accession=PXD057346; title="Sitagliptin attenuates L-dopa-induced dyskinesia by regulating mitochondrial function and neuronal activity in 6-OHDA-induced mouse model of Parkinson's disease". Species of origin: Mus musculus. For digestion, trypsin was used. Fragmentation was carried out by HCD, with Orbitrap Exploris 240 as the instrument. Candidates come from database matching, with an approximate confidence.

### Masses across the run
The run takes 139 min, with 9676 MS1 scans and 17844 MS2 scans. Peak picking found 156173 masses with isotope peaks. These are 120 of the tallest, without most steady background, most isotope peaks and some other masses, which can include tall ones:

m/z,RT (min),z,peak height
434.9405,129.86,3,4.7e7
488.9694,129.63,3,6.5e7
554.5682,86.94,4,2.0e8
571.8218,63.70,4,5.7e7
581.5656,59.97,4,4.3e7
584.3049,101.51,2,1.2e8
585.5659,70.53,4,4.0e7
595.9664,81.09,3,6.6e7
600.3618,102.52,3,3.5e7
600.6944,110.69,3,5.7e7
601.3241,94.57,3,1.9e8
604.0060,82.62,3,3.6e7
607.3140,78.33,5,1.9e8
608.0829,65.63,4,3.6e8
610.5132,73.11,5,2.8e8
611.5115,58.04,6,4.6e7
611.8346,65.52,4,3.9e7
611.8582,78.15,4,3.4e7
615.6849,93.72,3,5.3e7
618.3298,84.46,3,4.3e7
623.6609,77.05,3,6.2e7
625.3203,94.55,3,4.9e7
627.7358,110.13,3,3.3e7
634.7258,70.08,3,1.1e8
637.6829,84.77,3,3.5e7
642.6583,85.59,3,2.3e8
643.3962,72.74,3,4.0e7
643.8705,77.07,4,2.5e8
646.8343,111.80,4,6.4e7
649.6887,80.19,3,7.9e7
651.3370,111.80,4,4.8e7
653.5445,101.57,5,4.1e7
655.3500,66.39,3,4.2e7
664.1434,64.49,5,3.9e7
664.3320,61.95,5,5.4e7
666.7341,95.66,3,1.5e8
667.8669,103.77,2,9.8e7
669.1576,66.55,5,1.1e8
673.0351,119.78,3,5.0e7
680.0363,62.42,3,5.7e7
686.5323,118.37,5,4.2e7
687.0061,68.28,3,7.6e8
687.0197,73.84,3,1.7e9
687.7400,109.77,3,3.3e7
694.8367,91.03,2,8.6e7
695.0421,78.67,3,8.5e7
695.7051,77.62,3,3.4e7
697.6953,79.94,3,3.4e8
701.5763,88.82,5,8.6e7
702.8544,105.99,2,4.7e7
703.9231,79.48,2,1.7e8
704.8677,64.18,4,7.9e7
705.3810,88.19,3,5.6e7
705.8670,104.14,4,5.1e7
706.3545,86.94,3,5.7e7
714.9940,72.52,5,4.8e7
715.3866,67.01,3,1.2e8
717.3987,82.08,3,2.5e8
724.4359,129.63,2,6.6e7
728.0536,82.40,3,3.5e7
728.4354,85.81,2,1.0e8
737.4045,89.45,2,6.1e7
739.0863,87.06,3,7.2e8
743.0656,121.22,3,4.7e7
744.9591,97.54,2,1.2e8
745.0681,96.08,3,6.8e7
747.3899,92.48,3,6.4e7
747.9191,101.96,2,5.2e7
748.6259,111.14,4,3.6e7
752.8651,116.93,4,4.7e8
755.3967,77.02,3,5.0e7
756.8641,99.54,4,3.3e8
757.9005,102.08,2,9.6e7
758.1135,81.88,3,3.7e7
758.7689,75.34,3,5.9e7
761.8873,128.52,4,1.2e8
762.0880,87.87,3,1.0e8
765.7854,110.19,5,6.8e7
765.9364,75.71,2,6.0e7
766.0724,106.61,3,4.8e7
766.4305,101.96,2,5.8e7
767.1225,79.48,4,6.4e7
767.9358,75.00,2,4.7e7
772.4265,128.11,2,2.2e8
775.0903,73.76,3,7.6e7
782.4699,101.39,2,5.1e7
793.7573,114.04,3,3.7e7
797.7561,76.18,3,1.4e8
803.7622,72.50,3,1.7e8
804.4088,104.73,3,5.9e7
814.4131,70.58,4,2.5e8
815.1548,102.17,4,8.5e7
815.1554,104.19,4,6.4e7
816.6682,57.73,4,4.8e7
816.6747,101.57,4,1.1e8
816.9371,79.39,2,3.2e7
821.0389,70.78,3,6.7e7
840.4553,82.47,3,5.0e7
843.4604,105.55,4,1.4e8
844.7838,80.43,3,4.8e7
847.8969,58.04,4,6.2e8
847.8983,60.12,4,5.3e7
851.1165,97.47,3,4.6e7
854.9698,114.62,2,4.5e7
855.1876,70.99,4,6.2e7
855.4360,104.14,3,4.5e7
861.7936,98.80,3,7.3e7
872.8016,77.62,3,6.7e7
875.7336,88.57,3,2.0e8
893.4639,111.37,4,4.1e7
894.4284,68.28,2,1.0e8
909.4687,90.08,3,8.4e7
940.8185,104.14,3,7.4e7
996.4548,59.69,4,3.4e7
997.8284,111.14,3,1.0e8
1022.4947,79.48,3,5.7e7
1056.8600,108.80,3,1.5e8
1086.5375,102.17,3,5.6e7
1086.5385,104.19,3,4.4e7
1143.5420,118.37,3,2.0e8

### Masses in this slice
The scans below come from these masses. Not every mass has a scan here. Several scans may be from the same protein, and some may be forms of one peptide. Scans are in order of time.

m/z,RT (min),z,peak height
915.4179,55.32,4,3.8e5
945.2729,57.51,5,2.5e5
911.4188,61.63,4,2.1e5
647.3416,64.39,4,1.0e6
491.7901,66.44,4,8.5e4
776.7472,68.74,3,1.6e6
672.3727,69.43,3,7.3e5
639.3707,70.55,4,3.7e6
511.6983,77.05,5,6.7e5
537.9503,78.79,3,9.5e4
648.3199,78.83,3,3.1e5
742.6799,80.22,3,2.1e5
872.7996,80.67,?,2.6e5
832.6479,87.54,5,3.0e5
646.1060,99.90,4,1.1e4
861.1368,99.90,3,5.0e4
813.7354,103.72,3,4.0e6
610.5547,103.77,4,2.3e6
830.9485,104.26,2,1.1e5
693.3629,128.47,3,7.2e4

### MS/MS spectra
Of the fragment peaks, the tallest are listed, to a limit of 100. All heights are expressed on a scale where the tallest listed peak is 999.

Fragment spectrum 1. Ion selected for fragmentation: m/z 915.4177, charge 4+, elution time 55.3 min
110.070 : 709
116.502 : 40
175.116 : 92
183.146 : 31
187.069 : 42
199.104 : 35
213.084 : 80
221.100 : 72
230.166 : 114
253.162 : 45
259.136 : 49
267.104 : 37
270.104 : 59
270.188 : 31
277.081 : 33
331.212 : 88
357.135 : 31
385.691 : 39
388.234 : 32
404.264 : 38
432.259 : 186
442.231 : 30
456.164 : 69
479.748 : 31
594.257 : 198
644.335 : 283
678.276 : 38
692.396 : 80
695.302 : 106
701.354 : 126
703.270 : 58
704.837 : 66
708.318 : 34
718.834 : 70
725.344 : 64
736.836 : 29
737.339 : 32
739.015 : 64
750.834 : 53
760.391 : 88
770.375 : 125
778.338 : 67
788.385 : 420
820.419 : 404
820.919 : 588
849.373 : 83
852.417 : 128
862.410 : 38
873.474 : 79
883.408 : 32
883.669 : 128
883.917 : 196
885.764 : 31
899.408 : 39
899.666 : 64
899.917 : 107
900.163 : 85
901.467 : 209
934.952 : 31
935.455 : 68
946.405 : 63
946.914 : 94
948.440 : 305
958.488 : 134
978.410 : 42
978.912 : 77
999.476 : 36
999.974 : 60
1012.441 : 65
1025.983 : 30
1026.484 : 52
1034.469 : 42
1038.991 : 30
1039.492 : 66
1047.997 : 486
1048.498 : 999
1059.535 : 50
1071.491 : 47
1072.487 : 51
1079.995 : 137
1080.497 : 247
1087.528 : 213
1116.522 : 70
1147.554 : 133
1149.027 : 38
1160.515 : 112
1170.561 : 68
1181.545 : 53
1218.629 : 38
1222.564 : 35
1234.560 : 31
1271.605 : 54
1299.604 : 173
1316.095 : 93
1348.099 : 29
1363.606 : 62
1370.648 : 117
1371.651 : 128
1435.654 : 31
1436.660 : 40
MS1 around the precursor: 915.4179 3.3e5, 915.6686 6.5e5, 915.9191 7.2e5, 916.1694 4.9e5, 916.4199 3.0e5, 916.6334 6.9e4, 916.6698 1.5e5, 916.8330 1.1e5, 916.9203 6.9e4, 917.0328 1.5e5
Peptide call: (tmt)-TTPDGSIGEM(ox)EHPENDLRPLPDVAM(ox)TGTC(cam)TR (99%)
From: Protocadherin 1 (Pcdh1, F7BJK1)
Explained peaks:
ion	m/z
immonium H	110.070
y1	175.116
whole tag	230.166
y2-NH3	259.136
internal-PDG	270.104
b1	331.212
internal-PDGS	357.135
a2	404.264
b2	432.259
internal-PEND	456.164
y5	594.257
b4	644.335
y6-NH3	678.276
y6	695.302
b5	701.354
internal-PENDLR	725.344
b12²⁺	750.834
a6	760.391
b6-H2O	770.375
y7-CH4SO	778.338
b6	788.385
y15-CH4SO²⁺	820.419
y15-CH4SO²⁺+i	820.919
y8-CH4SO	849.373
y15²⁺	852.417
a7	873.474
b7	901.467
y9-CH4SO	948.440
b8	958.488
b16²⁺	978.410
b16²⁺+i	978.912
y9	1012.441
y19-CH4SO²⁺	1047.997
y19-CH4SO²⁺+i	1048.498
a9	1059.535
y19-NH3²⁺	1071.491
y19²⁺	1079.995
y19²⁺+i	1080.497
b9	1087.528
y11-CH4SO	1160.515
b10-CH4SO	1170.561
b10	1234.560
b11-CH4SO	1299.604
b11	1363.606
y13-CH4SO	1370.648
y13-CH4SO+i	1371.651
b12-CH4SO	1436.660

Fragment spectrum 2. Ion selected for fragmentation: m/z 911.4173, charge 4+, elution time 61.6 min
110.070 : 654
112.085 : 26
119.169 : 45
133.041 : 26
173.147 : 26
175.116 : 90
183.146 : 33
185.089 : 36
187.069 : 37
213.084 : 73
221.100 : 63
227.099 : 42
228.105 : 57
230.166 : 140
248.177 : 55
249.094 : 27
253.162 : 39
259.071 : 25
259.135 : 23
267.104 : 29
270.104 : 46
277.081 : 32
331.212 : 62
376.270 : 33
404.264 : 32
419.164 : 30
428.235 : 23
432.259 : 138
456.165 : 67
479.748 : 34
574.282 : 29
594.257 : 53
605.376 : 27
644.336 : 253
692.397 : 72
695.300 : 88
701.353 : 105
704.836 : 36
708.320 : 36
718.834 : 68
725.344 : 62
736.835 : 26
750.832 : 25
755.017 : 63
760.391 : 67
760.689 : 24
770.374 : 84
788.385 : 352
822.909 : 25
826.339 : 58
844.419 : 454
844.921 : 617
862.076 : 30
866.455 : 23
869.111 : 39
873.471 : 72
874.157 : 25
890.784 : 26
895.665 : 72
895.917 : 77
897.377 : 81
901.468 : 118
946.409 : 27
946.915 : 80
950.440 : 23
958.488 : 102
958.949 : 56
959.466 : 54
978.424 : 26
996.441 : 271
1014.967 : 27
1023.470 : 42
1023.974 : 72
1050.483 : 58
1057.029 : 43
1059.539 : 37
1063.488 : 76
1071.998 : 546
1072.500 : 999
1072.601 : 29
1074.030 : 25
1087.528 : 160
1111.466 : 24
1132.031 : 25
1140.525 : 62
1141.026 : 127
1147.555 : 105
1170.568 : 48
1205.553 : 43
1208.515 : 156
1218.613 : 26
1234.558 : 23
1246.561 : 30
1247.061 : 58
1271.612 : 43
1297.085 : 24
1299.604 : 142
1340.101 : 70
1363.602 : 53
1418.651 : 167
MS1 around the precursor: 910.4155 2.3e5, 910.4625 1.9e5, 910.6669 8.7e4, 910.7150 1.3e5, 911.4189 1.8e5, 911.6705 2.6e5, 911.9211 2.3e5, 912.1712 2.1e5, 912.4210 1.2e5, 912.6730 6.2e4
Relative to scan 1, this peptide measures about 16.00 Da lighter. Recurring here: scan 1's b8, b9, b10, b11, b12²⁺, y1, y5 and y6. Moved by the same mass, divided by the ion's charge: scan 1's y9 to 996.441, y15²⁺ to 844.419, y19²⁺ to 1071.998.
Peptide call: (tmt)-TTPDGSIGEM(ox)EHPENDLRPLPDVAMTGTC(cam)TR (99%)
From: Protocadherin 1 (Pcdh1, F7BJK1)
Explained peaks:
ion	m/z
immonium H	110.070
immonium R-NH3	112.085
immonium C(cam)	133.041
y1	175.116
internal-PD-CO	185.089
internal-GE	187.069
internal-PD	213.084
internal-PE	227.099
whole tag	230.166
internal-EH-H2O	249.094
internal-EM(ox)-H2O	259.071
y2-NH3	259.135
internal-EH	267.104
internal-PDG	270.104
internal-EM(ox)	277.081
b1	331.212
a2	404.264
y3-NH3	419.164
b2	432.259
internal-PEND	456.165
y5	594.257
b4	644.336
y6	695.300
b5	701.353
internal-PENDLR	725.344
b12²⁺	750.832
a6	760.391
y20³⁺	760.689
b6-H2O	770.374
b6	788.385
y7	826.339
y15²⁺	844.419
y15²⁺+i	844.921
a7	873.471
y8	897.377
b7	901.468
y17-NH3²⁺	950.440
b8	958.488
y17²⁺	958.949
y9	996.441
y18-NH3²⁺	1014.967
y18²⁺	1023.470
y18²⁺+i	1023.974
a9	1059.539
y19-NH3²⁺	1063.488
y19²⁺	1071.998
y19²⁺+i	1072.500
b9	1087.528
y10	1111.466
y20²⁺	1140.525
y20²⁺+i	1141.026
b10-CH4SO	1170.568
y11	1208.515
b10	1234.558
b11-CH4SO	1299.604
b11	1363.602
y13	1418.651

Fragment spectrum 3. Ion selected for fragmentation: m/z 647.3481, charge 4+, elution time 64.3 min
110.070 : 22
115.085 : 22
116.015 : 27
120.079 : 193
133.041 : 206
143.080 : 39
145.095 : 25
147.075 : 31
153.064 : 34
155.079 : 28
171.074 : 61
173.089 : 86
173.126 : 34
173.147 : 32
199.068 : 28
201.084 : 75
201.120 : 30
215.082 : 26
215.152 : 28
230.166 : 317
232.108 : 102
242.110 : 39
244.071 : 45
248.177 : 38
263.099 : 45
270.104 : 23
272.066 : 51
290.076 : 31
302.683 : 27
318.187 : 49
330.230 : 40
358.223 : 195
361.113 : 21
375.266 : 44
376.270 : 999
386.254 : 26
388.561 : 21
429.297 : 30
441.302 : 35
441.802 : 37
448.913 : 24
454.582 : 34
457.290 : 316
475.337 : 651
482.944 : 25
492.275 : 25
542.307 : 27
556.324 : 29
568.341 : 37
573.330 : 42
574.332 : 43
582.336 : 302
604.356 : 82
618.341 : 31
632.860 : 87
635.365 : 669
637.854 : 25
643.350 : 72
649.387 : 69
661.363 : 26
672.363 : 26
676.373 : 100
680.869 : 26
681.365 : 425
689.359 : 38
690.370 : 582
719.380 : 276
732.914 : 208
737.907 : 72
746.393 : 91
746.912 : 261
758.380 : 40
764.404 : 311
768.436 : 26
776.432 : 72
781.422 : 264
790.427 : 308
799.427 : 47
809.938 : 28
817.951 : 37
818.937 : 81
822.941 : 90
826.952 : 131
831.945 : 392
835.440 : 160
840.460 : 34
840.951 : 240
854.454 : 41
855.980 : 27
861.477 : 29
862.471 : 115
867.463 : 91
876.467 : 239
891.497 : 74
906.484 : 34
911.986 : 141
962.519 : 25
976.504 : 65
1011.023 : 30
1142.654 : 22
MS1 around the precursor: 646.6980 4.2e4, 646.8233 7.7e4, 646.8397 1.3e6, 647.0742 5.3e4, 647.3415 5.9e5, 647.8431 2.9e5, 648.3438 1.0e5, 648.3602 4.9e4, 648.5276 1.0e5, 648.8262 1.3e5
Peptide call: (tmt)-QVFDSK(tmt)ESLSTAAEC(cam)VK(tmt) (99%)
From: Exocyst complex component 8 (Exoc8, Q6PGF7)
Explained peaks:
ion	m/z
internal-AA-CO	115.085
immonium F	120.079
immonium C(cam)	133.041
internal-AA	143.080
internal-TA-CO	145.095
internal-TA-H2O	155.079
internal-TA	173.089
internal-SL-CO	173.126
internal-AE	201.084
internal-SL	201.120
whole tag	230.166
internal-FD	263.099
internal-EC(cam)-H2O	272.066
internal-EC(cam)	290.076
y3²⁺	318.187
a1	330.230
b1	358.223
internal-AEC(cam)	361.113
y1	376.270
a2	429.297
b2	457.290
y2	475.337
internal-SK(tmt)E-H2O	556.324
b6-H2O²⁺	573.330
internal-SK(tmt)E	574.332
b6²⁺	582.336
b3	604.356
y3-NH3	618.341
y3	635.365
b7-H2O²⁺	637.854
internal-SK(tmt)ES	661.363
b8-H2O²⁺	681.365
internal-DSK(tmt)E	689.359
b8²⁺	690.370
b4	719.380
b9-H2O²⁺	737.907
y4-H2O	746.393
b9²⁺	746.912
y4	764.404
b10-H2O²⁺	781.422
b10²⁺	790.427
b11-H2O²⁺	831.945
y5	835.440
b11²⁺	840.951
b12-H2O²⁺	867.463
b12²⁺	876.467
y6	906.484
b13²⁺	911.986
b14²⁺	976.504

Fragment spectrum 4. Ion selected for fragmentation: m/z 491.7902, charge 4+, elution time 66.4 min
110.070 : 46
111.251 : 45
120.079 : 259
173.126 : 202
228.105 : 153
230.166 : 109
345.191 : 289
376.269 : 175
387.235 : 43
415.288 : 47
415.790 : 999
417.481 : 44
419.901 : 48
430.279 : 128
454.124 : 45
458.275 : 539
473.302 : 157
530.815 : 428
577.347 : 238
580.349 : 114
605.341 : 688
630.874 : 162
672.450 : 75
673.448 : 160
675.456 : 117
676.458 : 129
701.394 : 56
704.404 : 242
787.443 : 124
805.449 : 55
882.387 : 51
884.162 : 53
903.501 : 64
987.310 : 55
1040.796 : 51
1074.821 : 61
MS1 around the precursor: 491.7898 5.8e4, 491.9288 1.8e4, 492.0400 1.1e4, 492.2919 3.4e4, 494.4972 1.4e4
Peptide call: (tmt)-DLFVTVDDPK(tmt)K(tmt) (99%)
From: Sorting nexin-30 (Snx30, Q8CE50)
Explained peaks:
ion	m/z
immonium F	120.079
whole tag	230.166
b1	345.191
y1	376.269
y6³⁺	387.235
y3²⁺	415.790
a2	430.279
b2	458.275
y4²⁺	473.302
y5²⁺	530.815
a3	577.347
y6²⁺	580.349
b3	605.341
y7²⁺	630.874
b4	704.404
b5-H2O	787.443
b5	805.449

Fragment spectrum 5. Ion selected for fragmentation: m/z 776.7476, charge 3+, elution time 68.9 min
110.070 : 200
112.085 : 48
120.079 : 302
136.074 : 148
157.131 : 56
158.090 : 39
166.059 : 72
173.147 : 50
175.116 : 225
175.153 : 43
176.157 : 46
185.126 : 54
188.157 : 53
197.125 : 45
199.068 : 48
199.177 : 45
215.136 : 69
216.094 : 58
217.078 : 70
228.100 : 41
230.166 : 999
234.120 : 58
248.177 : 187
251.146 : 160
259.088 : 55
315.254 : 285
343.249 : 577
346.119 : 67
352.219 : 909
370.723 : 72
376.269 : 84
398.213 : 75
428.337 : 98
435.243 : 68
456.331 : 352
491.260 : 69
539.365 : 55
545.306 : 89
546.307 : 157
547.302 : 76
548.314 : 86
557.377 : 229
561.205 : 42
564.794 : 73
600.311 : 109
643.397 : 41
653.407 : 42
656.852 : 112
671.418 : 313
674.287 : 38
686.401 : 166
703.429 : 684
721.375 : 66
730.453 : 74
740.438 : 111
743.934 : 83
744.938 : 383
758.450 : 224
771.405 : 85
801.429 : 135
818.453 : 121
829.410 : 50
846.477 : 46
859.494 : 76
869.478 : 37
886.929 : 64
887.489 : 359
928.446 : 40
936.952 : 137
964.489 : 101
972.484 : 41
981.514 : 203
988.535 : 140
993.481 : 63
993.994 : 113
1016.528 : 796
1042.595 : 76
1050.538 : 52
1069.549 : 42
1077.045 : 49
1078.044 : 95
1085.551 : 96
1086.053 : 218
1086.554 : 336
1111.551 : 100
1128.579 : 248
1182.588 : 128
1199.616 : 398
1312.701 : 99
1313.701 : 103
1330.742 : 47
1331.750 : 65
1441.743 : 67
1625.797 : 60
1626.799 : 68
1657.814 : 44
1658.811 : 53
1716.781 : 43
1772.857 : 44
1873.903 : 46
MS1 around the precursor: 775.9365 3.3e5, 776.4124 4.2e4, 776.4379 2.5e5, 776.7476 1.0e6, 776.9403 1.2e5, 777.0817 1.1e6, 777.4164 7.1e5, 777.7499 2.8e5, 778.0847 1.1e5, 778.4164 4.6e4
Peptide call: (tmt)-LITNSEEIAFYN(deam)GNK(tmt)R (99%)
From: ATP-binding cassette sub-family D member 3 (Abcd3, P55096)
Explained peaks:
ion	m/z
immonium R-NH3	112.085
immonium F	120.079
immonium Y	136.074
internal-IA-CO	157.131
y1-NH3	158.090
y1	175.116
internal-IA	185.126
internal-IT-H2O	197.125
internal-SE-H2O	199.068
internal-IT	215.136
internal-TN	216.094
internal-SE	217.078
whole tag	230.166
internal-EE	259.088
a1	315.254
b1	343.249
internal-SEE	346.119
y4²⁺	352.219
a2	428.337
b2	456.331
y6²⁺	491.260
b3-H2O	539.365
b3	557.377
y7²⁺	564.794
y8²⁺	600.311
b4-H2O	653.407
y9²⁺	656.852
b4	671.418
y4-NH3	686.401
y4	703.429
y10²⁺	721.375
a5	730.453
b5-H2O	740.438
b5	758.450
y5-NH3	801.429
y5	818.453
y12²⁺	829.410
a6	859.494
b6-H2O	869.478
b6	887.489
y14-NH3²⁺	928.446
y14²⁺	936.952
y6-NH3	964.489
y6	981.514
a7	988.535
b7	1016.528
y7-NH3	1111.551
y7	1128.579
y8-NH3	1182.588
y8	1199.616
y9	1312.701
y9+i	1313.701
y10	1441.743
b12	1625.797
b12+i	1626.799
y12	1657.814
y12+i	1658.811

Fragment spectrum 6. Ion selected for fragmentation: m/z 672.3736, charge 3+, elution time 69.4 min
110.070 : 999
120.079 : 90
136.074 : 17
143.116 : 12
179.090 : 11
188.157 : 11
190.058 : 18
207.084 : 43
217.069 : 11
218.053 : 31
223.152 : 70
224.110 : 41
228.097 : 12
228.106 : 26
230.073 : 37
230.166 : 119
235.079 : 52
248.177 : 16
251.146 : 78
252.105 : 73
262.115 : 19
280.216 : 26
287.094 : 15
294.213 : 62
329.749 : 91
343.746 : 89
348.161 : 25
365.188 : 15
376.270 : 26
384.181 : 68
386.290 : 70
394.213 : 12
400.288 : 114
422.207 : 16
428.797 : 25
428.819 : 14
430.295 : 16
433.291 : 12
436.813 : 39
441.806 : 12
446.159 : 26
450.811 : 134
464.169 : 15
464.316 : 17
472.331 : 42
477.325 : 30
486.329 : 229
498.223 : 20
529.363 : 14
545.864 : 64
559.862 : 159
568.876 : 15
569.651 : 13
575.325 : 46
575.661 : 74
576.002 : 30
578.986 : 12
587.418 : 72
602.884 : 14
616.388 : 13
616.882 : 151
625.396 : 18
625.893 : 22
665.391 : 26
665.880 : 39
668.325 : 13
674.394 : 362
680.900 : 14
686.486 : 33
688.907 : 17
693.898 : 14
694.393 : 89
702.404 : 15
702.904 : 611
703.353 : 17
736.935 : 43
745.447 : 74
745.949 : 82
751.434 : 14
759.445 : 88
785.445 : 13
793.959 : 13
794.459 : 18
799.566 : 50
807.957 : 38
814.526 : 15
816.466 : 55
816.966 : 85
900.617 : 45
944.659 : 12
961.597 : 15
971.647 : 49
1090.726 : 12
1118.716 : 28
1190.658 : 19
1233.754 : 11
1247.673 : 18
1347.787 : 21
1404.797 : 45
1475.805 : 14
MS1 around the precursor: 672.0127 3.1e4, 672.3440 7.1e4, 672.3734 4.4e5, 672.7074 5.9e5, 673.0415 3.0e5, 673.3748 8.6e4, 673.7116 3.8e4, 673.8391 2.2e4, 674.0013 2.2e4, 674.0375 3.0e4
Peptide call: (tmt)-K(tmt)VITAFNDGLNHLD (99%)
From: Hemoglobin subunit beta-1 (Hbb-b1, P02088) (or a close relative)
Explained peaks:
ion	m/z
immonium H	110.070
immonium F	120.079
internal-HL-CO	223.152
internal-NH-CO	224.110
internal-ND	230.073
whole tag	230.166
internal-HL	251.146
internal-NH	252.105
internal-FN	262.115
internal-NDG	287.094
b1²⁺	294.213
b2²⁺	343.746
internal-LNH	365.188
y3	384.181
b3²⁺	400.288
internal-GLNH	422.207
b4-H2O²⁺	441.806
b4²⁺	450.811
b5-H2O²⁺	477.325
b5²⁺	486.329
y4	498.223
b6²⁺	559.862
b1	587.418
b7²⁺	616.882
b8-H2O²⁺	665.391
b8-NH3²⁺	665.880
y6	668.325
b8²⁺	674.394
b2	686.486
b9-H2O²⁺	693.898
b9-NH3²⁺	694.393
b9²⁺	702.904
b10²⁺	759.445
b3	799.566
b11-NH3²⁺	807.957
b11²⁺	816.466
b11²⁺+i	816.966
b4	900.617
b5	971.647
a6	1090.726
b6	1118.716
b8	1347.787
b9	1404.797

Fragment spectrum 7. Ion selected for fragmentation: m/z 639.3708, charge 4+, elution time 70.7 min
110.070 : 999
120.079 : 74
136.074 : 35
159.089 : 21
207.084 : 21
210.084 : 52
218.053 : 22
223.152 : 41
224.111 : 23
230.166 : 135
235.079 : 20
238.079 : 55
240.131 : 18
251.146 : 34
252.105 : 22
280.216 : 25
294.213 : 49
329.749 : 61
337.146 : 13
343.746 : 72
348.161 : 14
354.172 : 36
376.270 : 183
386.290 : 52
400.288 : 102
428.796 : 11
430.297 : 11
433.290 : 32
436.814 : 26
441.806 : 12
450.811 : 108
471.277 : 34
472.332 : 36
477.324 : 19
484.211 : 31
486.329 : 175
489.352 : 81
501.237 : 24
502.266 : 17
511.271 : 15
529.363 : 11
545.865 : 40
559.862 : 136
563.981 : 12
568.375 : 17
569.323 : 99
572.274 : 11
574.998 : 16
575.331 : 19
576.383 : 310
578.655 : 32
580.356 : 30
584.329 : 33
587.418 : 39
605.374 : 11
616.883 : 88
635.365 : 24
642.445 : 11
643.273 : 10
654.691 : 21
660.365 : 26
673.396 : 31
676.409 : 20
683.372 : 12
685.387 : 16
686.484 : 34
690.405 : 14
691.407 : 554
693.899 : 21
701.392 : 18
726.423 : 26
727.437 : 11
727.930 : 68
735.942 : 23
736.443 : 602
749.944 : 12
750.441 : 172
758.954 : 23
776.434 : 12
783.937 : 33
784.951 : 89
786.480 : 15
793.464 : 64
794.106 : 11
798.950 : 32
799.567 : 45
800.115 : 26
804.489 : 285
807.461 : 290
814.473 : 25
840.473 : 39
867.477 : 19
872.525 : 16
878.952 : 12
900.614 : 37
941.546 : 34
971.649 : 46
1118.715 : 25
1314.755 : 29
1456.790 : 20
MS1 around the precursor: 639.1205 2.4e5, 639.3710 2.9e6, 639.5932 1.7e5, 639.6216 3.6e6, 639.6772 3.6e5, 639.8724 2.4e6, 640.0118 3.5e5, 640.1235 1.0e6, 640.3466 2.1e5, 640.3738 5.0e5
Compared with scan 6, this peptide measures about 539.36 Da heavier. Recurring here: that scan's b3²⁺, b4, b4²⁺, b5, b5²⁺, b6, b6²⁺ and b7²⁺.
Peptide call: (tmt)-K(tmt)VITAFND(-h2o)GLNHLDSLK(tmt) (85%); alternatively none of these (15%)
From: Hemoglobin subunit beta-1 (Hbb-b1, P02088) (or a close relative)
Explained peaks:
ion	m/z
immonium H	110.070
immonium F	120.079
internal-HL-CO	223.152
internal-NH-CO	224.111
whole tag	230.166
internal-HL	251.146
internal-NH	252.105
b1²⁺	294.213
b2²⁺	343.746
y1	376.270
b3²⁺	400.288
b4-H2O²⁺	441.806
b4²⁺	450.811
y6²⁺	471.277
b5-H2O²⁺	477.324
b5²⁺	486.329
y2	489.352
b6²⁺	559.862
y3	576.383
b12³⁺	584.329
b1	587.418
b7²⁺	616.883
b14³⁺	660.365
y4-H2O	673.396
b9-NH3²⁺	685.387
b2	686.484
y4	691.407
b9²⁺	693.899
b10²⁺	750.441
y5-H2O	786.480
b11-NH3²⁺	798.950
b3	799.567
y5	804.489
b11²⁺	807.461
b12-NH3²⁺	867.477
b4	900.614
y6	941.546
b5	971.649
b6	1118.715

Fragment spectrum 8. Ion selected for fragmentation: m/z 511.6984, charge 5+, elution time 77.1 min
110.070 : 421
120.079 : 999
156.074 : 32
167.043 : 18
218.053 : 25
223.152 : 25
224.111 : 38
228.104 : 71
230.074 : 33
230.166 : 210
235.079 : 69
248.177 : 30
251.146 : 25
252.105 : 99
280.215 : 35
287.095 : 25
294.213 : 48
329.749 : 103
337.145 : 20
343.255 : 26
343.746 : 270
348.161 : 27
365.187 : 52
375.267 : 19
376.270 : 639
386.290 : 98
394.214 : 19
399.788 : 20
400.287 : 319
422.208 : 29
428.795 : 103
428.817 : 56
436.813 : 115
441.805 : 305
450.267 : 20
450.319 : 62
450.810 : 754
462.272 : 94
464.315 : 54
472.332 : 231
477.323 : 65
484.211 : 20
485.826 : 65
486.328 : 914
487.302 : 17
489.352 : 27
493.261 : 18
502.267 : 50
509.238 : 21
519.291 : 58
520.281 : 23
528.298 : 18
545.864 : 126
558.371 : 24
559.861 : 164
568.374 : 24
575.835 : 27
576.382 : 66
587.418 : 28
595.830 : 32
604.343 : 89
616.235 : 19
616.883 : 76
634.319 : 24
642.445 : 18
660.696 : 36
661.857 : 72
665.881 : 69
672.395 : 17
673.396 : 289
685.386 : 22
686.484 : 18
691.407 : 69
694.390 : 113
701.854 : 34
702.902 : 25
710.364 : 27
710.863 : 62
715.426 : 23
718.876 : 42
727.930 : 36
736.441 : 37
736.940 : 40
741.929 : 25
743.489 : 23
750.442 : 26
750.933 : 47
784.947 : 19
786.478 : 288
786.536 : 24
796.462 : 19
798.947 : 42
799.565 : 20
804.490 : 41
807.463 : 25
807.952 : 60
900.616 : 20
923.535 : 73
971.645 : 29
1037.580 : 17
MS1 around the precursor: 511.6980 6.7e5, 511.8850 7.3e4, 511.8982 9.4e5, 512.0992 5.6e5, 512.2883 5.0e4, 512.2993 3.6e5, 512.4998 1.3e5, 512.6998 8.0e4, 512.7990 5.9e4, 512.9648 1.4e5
Peptide call: no reliable match

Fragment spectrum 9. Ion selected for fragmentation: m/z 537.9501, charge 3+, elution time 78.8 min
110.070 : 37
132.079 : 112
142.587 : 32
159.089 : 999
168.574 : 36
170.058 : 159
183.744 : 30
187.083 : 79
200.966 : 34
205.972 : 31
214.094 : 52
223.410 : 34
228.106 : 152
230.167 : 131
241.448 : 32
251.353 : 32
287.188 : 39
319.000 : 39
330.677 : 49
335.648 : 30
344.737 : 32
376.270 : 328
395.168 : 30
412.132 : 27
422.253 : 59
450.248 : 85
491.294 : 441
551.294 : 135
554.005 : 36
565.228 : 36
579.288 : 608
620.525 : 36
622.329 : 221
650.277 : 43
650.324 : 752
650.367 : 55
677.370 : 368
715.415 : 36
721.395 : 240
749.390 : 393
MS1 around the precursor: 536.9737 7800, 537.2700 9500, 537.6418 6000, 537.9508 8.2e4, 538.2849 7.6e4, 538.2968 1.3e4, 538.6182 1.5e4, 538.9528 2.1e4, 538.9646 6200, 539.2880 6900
Peptide call: (tmt)-GYEAVWWDK(tmt) (99%)
From: Josephin-1 (Josd1, Q9DBJ6)
Explained peaks:
ion	m/z
immonium W	159.089
whole tag	230.167
b1	287.188
y3-NH3²⁺	330.677
y1	376.270
a2	422.253
b2	450.248
y2	491.294
a3	551.294
b3	579.288
a4	622.329
b4	650.324
y3	677.370
a5	721.395
b5	749.390

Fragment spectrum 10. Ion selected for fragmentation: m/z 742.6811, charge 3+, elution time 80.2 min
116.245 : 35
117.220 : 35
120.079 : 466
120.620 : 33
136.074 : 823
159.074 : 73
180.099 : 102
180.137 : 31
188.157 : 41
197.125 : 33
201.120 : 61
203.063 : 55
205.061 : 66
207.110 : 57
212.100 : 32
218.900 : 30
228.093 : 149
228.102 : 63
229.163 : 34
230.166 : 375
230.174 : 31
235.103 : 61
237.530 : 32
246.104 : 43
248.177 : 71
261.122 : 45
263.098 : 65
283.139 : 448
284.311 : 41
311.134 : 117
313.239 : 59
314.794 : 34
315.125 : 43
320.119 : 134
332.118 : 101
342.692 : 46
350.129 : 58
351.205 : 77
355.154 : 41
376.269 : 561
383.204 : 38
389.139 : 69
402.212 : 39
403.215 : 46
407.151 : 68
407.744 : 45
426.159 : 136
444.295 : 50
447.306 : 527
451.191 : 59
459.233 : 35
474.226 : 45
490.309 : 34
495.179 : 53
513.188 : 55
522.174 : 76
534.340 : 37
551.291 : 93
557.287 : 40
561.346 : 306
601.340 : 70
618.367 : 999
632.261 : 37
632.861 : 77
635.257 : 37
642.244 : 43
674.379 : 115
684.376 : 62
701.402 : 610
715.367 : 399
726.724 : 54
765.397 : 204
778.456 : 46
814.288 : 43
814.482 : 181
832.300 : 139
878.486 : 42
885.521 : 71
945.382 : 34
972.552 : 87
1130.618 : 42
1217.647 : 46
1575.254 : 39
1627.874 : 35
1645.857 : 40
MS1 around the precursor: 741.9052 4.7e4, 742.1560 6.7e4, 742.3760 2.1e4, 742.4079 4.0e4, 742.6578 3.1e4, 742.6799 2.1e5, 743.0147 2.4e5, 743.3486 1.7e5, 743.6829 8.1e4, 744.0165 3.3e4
Peptide call: YFDSFGDLSSASAIM(ox)GNAK(tmt) (99%)
From: Hemoglobin subunit beta-1 (Hbb-b1, P02088) (or a close relative)
Explained peaks:
ion	m/z
immonium F	120.079
immonium Y	136.074
internal-SA	159.074
internal-LS	201.120
internal-DS	203.063
internal-M(ox)G	205.061
internal-SF-CO	207.110
internal-SSA-H2O	228.093
whole tag	230.166
internal-SF	235.103
internal-SSA	246.104
internal-IM(ox)	261.122
internal-FD	263.098
a2	283.139
b2	311.134
internal-FGD	320.119
internal-FDS-H2O	332.118
internal-FDS	350.129
y5-CH4SO²⁺	351.205
y1	376.269
y5²⁺	383.204
internal-DSFG	407.151
b3	426.159
y2	447.306
b4-H2O	495.179
b4	513.188
y3	561.346
y4-NH3	601.340
y4	618.367
b5-H2O	642.244
y5-CH4SO	701.402
y5	765.397
b7-H2O	814.288
y6-CH4SO	814.482
b7	832.300
y6	878.486
y7-CH4SO	885.521
b8	945.382
y8-CH4SO	972.552
y10-CH4SO	1130.618
y11-CH4SO	1217.647

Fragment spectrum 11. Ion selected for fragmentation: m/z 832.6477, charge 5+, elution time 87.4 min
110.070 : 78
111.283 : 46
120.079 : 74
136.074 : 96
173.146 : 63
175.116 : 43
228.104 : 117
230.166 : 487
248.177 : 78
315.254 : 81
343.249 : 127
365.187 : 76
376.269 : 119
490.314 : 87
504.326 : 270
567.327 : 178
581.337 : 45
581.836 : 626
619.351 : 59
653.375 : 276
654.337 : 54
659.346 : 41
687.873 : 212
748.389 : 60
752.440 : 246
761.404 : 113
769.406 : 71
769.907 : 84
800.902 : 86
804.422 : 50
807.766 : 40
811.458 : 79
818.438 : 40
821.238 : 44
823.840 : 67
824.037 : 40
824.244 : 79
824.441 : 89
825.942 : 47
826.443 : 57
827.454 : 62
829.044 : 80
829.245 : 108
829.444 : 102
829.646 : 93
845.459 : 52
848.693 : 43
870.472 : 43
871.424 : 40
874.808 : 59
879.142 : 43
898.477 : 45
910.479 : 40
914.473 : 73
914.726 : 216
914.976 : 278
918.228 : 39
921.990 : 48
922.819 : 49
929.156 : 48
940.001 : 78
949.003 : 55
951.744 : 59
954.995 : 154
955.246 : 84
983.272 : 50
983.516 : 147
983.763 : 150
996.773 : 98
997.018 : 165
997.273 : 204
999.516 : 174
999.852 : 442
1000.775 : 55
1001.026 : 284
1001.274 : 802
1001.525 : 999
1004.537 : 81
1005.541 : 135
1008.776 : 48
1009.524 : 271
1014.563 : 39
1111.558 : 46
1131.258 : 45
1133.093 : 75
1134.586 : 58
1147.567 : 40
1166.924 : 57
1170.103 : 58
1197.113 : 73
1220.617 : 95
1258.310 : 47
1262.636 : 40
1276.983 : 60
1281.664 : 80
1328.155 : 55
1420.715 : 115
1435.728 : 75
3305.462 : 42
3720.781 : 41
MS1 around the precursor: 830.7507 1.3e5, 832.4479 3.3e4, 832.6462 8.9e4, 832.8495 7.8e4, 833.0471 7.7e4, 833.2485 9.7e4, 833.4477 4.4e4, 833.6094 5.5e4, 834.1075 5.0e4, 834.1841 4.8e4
Peptide call: (tmt)-LFYVPQRPYMTLGTLRDQVIYPDGK(tmt)EDQK(tmt) picked at isotope +1 (98%)
From: ATP-binding cassette sub-family D member 3 (Abcd3, P55096)
Explained peaks:
ion	m/z
immonium F	120.079
immonium Y	136.074
whole tag	230.166
a1	315.254
b1	343.249
y1	376.269
b2	490.314
y2	504.326
b7²⁺	567.327
y6²⁺	581.836
y3	619.351
b3	653.375
internal-DGK(tmt)E	659.346
y8²⁺	687.873
y4	748.389
b4	752.440
y9²⁺	769.406
y9²⁺+i	769.907
b11-H2O²⁺	804.422
y10²⁺	825.942
y10²⁺+i	826.443
p-NH3⁵⁺	829.044
p-NH3⁵⁺+i	829.245
p-NH3⁵⁺+2i	829.444
p-NH3⁵⁺+3i	829.646
internal-PDGK(tmt)ED	871.424
b13²⁺	898.477
b14-H2O²⁺	940.001
b14²⁺	949.003
y13²⁺	997.018
b23³⁺	999.516
b23³⁺+i	999.852
b15²⁺	1005.541

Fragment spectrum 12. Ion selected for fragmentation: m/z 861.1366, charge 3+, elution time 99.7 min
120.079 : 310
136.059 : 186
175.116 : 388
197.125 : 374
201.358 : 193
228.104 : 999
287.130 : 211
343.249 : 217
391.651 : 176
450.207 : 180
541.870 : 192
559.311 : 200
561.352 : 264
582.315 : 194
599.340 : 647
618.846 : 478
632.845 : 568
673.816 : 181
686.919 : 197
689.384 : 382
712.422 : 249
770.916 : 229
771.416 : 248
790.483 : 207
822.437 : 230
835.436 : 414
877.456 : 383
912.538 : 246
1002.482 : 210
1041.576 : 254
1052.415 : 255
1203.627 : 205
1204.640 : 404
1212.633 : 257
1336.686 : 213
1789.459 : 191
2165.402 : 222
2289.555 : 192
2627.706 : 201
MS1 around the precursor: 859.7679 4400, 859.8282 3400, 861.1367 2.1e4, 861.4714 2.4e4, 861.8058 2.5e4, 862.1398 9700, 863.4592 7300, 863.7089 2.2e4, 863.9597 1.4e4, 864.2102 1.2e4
Peptide call: (tmt)-AFIRQNASFLYETVLPVVER (90%)
From: Exocyst complex component 8 (Exoc8, Q6PGF7)
Explained peaks:
ion	m/z
immonium F	120.079
y1	175.116
internal-PV	197.125
y2-NH3	287.130
b8²⁺	559.311
b3	561.352
y5-NH3	582.315
y5	599.340
b9²⁺	632.845
b10²⁺	689.384
y6	712.422
b11²⁺	770.916
b11²⁺+i	771.416
b12²⁺	835.436
y8	912.538
y9	1041.576
y10	1204.640

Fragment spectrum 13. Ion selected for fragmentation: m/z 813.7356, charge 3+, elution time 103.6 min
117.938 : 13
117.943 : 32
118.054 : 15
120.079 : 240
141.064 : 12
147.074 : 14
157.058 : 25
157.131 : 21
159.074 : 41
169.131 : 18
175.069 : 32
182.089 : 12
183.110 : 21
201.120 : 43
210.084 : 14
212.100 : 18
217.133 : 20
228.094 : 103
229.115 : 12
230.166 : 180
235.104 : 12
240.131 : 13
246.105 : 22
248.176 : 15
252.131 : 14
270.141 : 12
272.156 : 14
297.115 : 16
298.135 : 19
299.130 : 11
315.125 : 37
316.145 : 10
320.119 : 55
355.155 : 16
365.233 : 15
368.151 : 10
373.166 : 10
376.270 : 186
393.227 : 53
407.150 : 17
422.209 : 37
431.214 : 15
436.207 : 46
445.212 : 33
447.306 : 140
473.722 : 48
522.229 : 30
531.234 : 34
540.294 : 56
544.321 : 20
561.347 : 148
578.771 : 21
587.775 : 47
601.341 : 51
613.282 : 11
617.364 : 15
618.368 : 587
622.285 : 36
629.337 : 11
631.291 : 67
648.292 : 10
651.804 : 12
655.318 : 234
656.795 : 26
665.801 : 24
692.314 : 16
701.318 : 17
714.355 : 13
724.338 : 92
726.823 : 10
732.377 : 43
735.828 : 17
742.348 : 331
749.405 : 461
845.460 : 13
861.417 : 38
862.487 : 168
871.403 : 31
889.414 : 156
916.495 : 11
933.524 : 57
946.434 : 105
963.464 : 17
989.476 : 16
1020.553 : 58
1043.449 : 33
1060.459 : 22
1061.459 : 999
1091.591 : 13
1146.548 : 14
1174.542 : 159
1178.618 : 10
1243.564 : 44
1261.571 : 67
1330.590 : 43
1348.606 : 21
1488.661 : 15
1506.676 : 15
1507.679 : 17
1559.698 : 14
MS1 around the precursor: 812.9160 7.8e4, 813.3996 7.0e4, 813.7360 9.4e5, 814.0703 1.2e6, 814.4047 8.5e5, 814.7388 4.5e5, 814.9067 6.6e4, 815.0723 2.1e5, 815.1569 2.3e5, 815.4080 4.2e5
Relative to scan 10, this peptide measures about 213.16 Da heavier. Shared peaks include scan 10's y1, y2, y3 and y4.
Peptide call: (tmt)-YFDSFGDLSSASAIMGNAK(tmt) (99%)
From: Hemoglobin subunit beta-1 (Hbb-b1, P02088) (or a close relative)
Explained peaks:
ion	m/z
immonium F	120.079
internal-SA-H2O	141.064
internal-SS-CO	147.074
internal-SS-H2O	157.058
internal-SA	159.074
internal-SS	175.069
internal-LS-H2O	183.110
internal-LS	201.120
internal-SSA-H2O	228.094
internal-DL	229.115
whole tag	230.166
internal-SF	235.104
internal-SSA	246.105
internal-SAI	272.156
internal-DLS-H2O	298.135
internal-DLS	316.145
internal-FGD	320.119
a1	365.233
internal-GDLS	373.166
y1	376.270
b1	393.227
internal-DSFG	407.150
y2	447.306
b2	540.294
y3-NH3	544.321
y3	561.347
y4-NH3	601.341
y4	618.368
b3	655.318
a4	714.355
b4-H2O	724.338
y5-NH3	732.377
b4	742.348
y5	749.405
y6-NH3	845.460
a5	861.417
y6	862.487
b5-H2O	871.403
b5	889.414
y7-NH3	916.495
y7	933.524
b6	946.434
y8	1020.553
b7-H2O	1043.449
b7	1061.459
y9	1091.591
a8	1146.548
b8	1174.542
y10	1178.618
b9-H2O	1243.564
b9	1261.571
b10-H2O	1330.590
b10	1348.606
b12-H2O	1488.661
b12	1506.676
b12+i	1507.679
b13-H2O	1559.698

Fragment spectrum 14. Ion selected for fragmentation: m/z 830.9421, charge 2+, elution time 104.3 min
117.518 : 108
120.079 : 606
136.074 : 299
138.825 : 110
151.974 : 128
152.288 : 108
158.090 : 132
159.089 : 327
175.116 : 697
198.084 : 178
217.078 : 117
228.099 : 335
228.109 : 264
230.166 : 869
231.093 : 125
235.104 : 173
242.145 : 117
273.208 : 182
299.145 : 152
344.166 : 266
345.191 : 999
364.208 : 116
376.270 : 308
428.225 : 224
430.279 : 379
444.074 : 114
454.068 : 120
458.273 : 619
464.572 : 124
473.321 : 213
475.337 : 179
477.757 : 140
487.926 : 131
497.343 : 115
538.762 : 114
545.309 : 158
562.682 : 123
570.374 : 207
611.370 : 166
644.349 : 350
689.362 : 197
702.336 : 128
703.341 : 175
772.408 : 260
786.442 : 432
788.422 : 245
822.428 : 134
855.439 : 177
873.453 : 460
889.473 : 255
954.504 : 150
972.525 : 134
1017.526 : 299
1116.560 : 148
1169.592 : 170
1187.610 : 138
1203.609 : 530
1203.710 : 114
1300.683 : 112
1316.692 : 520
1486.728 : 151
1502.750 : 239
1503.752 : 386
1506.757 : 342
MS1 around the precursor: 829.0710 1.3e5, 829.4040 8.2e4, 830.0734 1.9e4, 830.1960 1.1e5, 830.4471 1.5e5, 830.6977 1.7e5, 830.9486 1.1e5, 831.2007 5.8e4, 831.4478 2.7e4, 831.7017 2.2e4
Peptide call: (tmt)-DIWQTVGSALWR (99%)
From: MKIAA0225 protein (Nup205, Q6ZQG1)
Explained peaks:
ion	m/z
y1-NH3	158.090
immonium W	159.089
y1	175.116
whole tag	230.166
y2-NH3	344.166
b1	345.191
internal-IWQ	428.225
a2	430.279
b2	458.273
y4	545.309
b3	644.349
y6	689.362
b4	772.408
y7	788.422
p-NH3²⁺	822.428
b5-H2O	855.439
b5	873.453
y8	889.473
b6-H2O	954.504
b6	972.525
y9	1017.526
b8	1116.560
b9-H2O	1169.592
b9	1187.610
y10	1203.609
b10	1300.683
y11	1316.692

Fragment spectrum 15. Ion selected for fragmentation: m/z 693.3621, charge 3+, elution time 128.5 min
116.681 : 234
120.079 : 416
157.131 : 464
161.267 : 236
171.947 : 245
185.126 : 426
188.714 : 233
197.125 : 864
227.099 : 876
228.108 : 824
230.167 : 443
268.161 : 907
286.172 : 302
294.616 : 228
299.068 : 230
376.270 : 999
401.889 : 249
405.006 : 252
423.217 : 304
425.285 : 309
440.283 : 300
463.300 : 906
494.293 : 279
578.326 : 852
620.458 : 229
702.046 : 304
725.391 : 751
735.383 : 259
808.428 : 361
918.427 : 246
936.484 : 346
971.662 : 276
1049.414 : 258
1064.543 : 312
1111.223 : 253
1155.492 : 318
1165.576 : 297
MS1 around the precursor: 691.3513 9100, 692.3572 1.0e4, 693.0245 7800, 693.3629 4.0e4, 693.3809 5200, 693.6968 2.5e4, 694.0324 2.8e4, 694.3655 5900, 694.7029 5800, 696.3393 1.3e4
Peptide call: not identified

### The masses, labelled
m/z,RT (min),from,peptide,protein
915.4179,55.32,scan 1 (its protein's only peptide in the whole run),(tmt)-TTPDGSIGEM(ox)EHPENDLRPLPDVAM(ox)TGTC(cam)TR,Pcdh1 (rests on one peptide)
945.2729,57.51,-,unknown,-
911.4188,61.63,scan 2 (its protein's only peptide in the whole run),(tmt)-TTPDGSIGEM(ox)EHPENDLRPLPDVAMTGTC(cam)TR,Pcdh1 (rests on one peptide)
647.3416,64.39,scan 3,(tmt)-QVFDSK(tmt)ESLSTAAEC(cam)VK(tmt),Exoc8
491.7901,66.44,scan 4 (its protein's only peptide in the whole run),(tmt)-DLFVTVDDPK(tmt)K(tmt),Snx30 (rests on one peptide)
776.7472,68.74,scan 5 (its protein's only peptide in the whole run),(tmt)-LITNSEEIAFYN(deam)GNK(tmt)R,Abcd3 (rests on one peptide)
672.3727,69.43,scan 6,(tmt)-K(tmt)VITAFNDGLNHLD,Hbb-b1 (or a close relative)
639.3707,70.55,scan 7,(tmt)-K(tmt)VITAFND(-h2o)GLNHLDSLK(tmt),Hbb-b1 (or a close relative)
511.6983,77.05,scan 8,unknown,-
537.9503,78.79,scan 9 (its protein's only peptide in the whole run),(tmt)-GYEAVWWDK(tmt),Josd1 (rests on one peptide)
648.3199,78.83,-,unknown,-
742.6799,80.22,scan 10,YFDSFGDLSSASAIM(ox)GNAK(tmt),Hbb-b1 (or a close relative)
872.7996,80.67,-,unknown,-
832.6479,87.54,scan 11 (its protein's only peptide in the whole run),(tmt)-LFYVPQRPYMTLGTLRDQVIYPDGK(tmt)EDQK(tmt) picked at isotope +1,Abcd3 (rests on one peptide)
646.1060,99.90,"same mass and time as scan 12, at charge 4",(tmt)-AFIRQNASFLYETVLPVVER,Exoc8
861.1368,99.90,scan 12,(tmt)-AFIRQNASFLYETVLPVVER,Exoc8
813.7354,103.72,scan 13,(tmt)-YFDSFGDLSSASAIMGNAK(tmt),Hbb-b1 (or a close relative)
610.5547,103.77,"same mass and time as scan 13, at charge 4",(tmt)-YFDSFGDLSSASAIMGNAK(tmt),Hbb-b1 (or a close relative)
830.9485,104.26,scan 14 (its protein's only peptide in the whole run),(tmt)-DIWQTVGSALWR,Nup205 (rests on one peptide)
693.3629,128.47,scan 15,unknown,-

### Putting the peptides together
- Scans 3 and 12: 2 peptides of Exocyst complex component 8 (Exoc8, Q6PGF7). These scans cover residues 498-514 and 663-682 of its 716 residues.
- Scans 5 and 11: 2 peptides of ATP-binding cassette sub-family D member 3 (Abcd3, P55096). These scans cover residues 272-287 and 505-533 of its 659 residues.
- Scans 6, 7, 10 and 13: 3 peptides of Hemoglobin subunit beta-1 (Hbb-b1, P02088). These scans cover residues 42-60 and 67-83 of its 147 residues.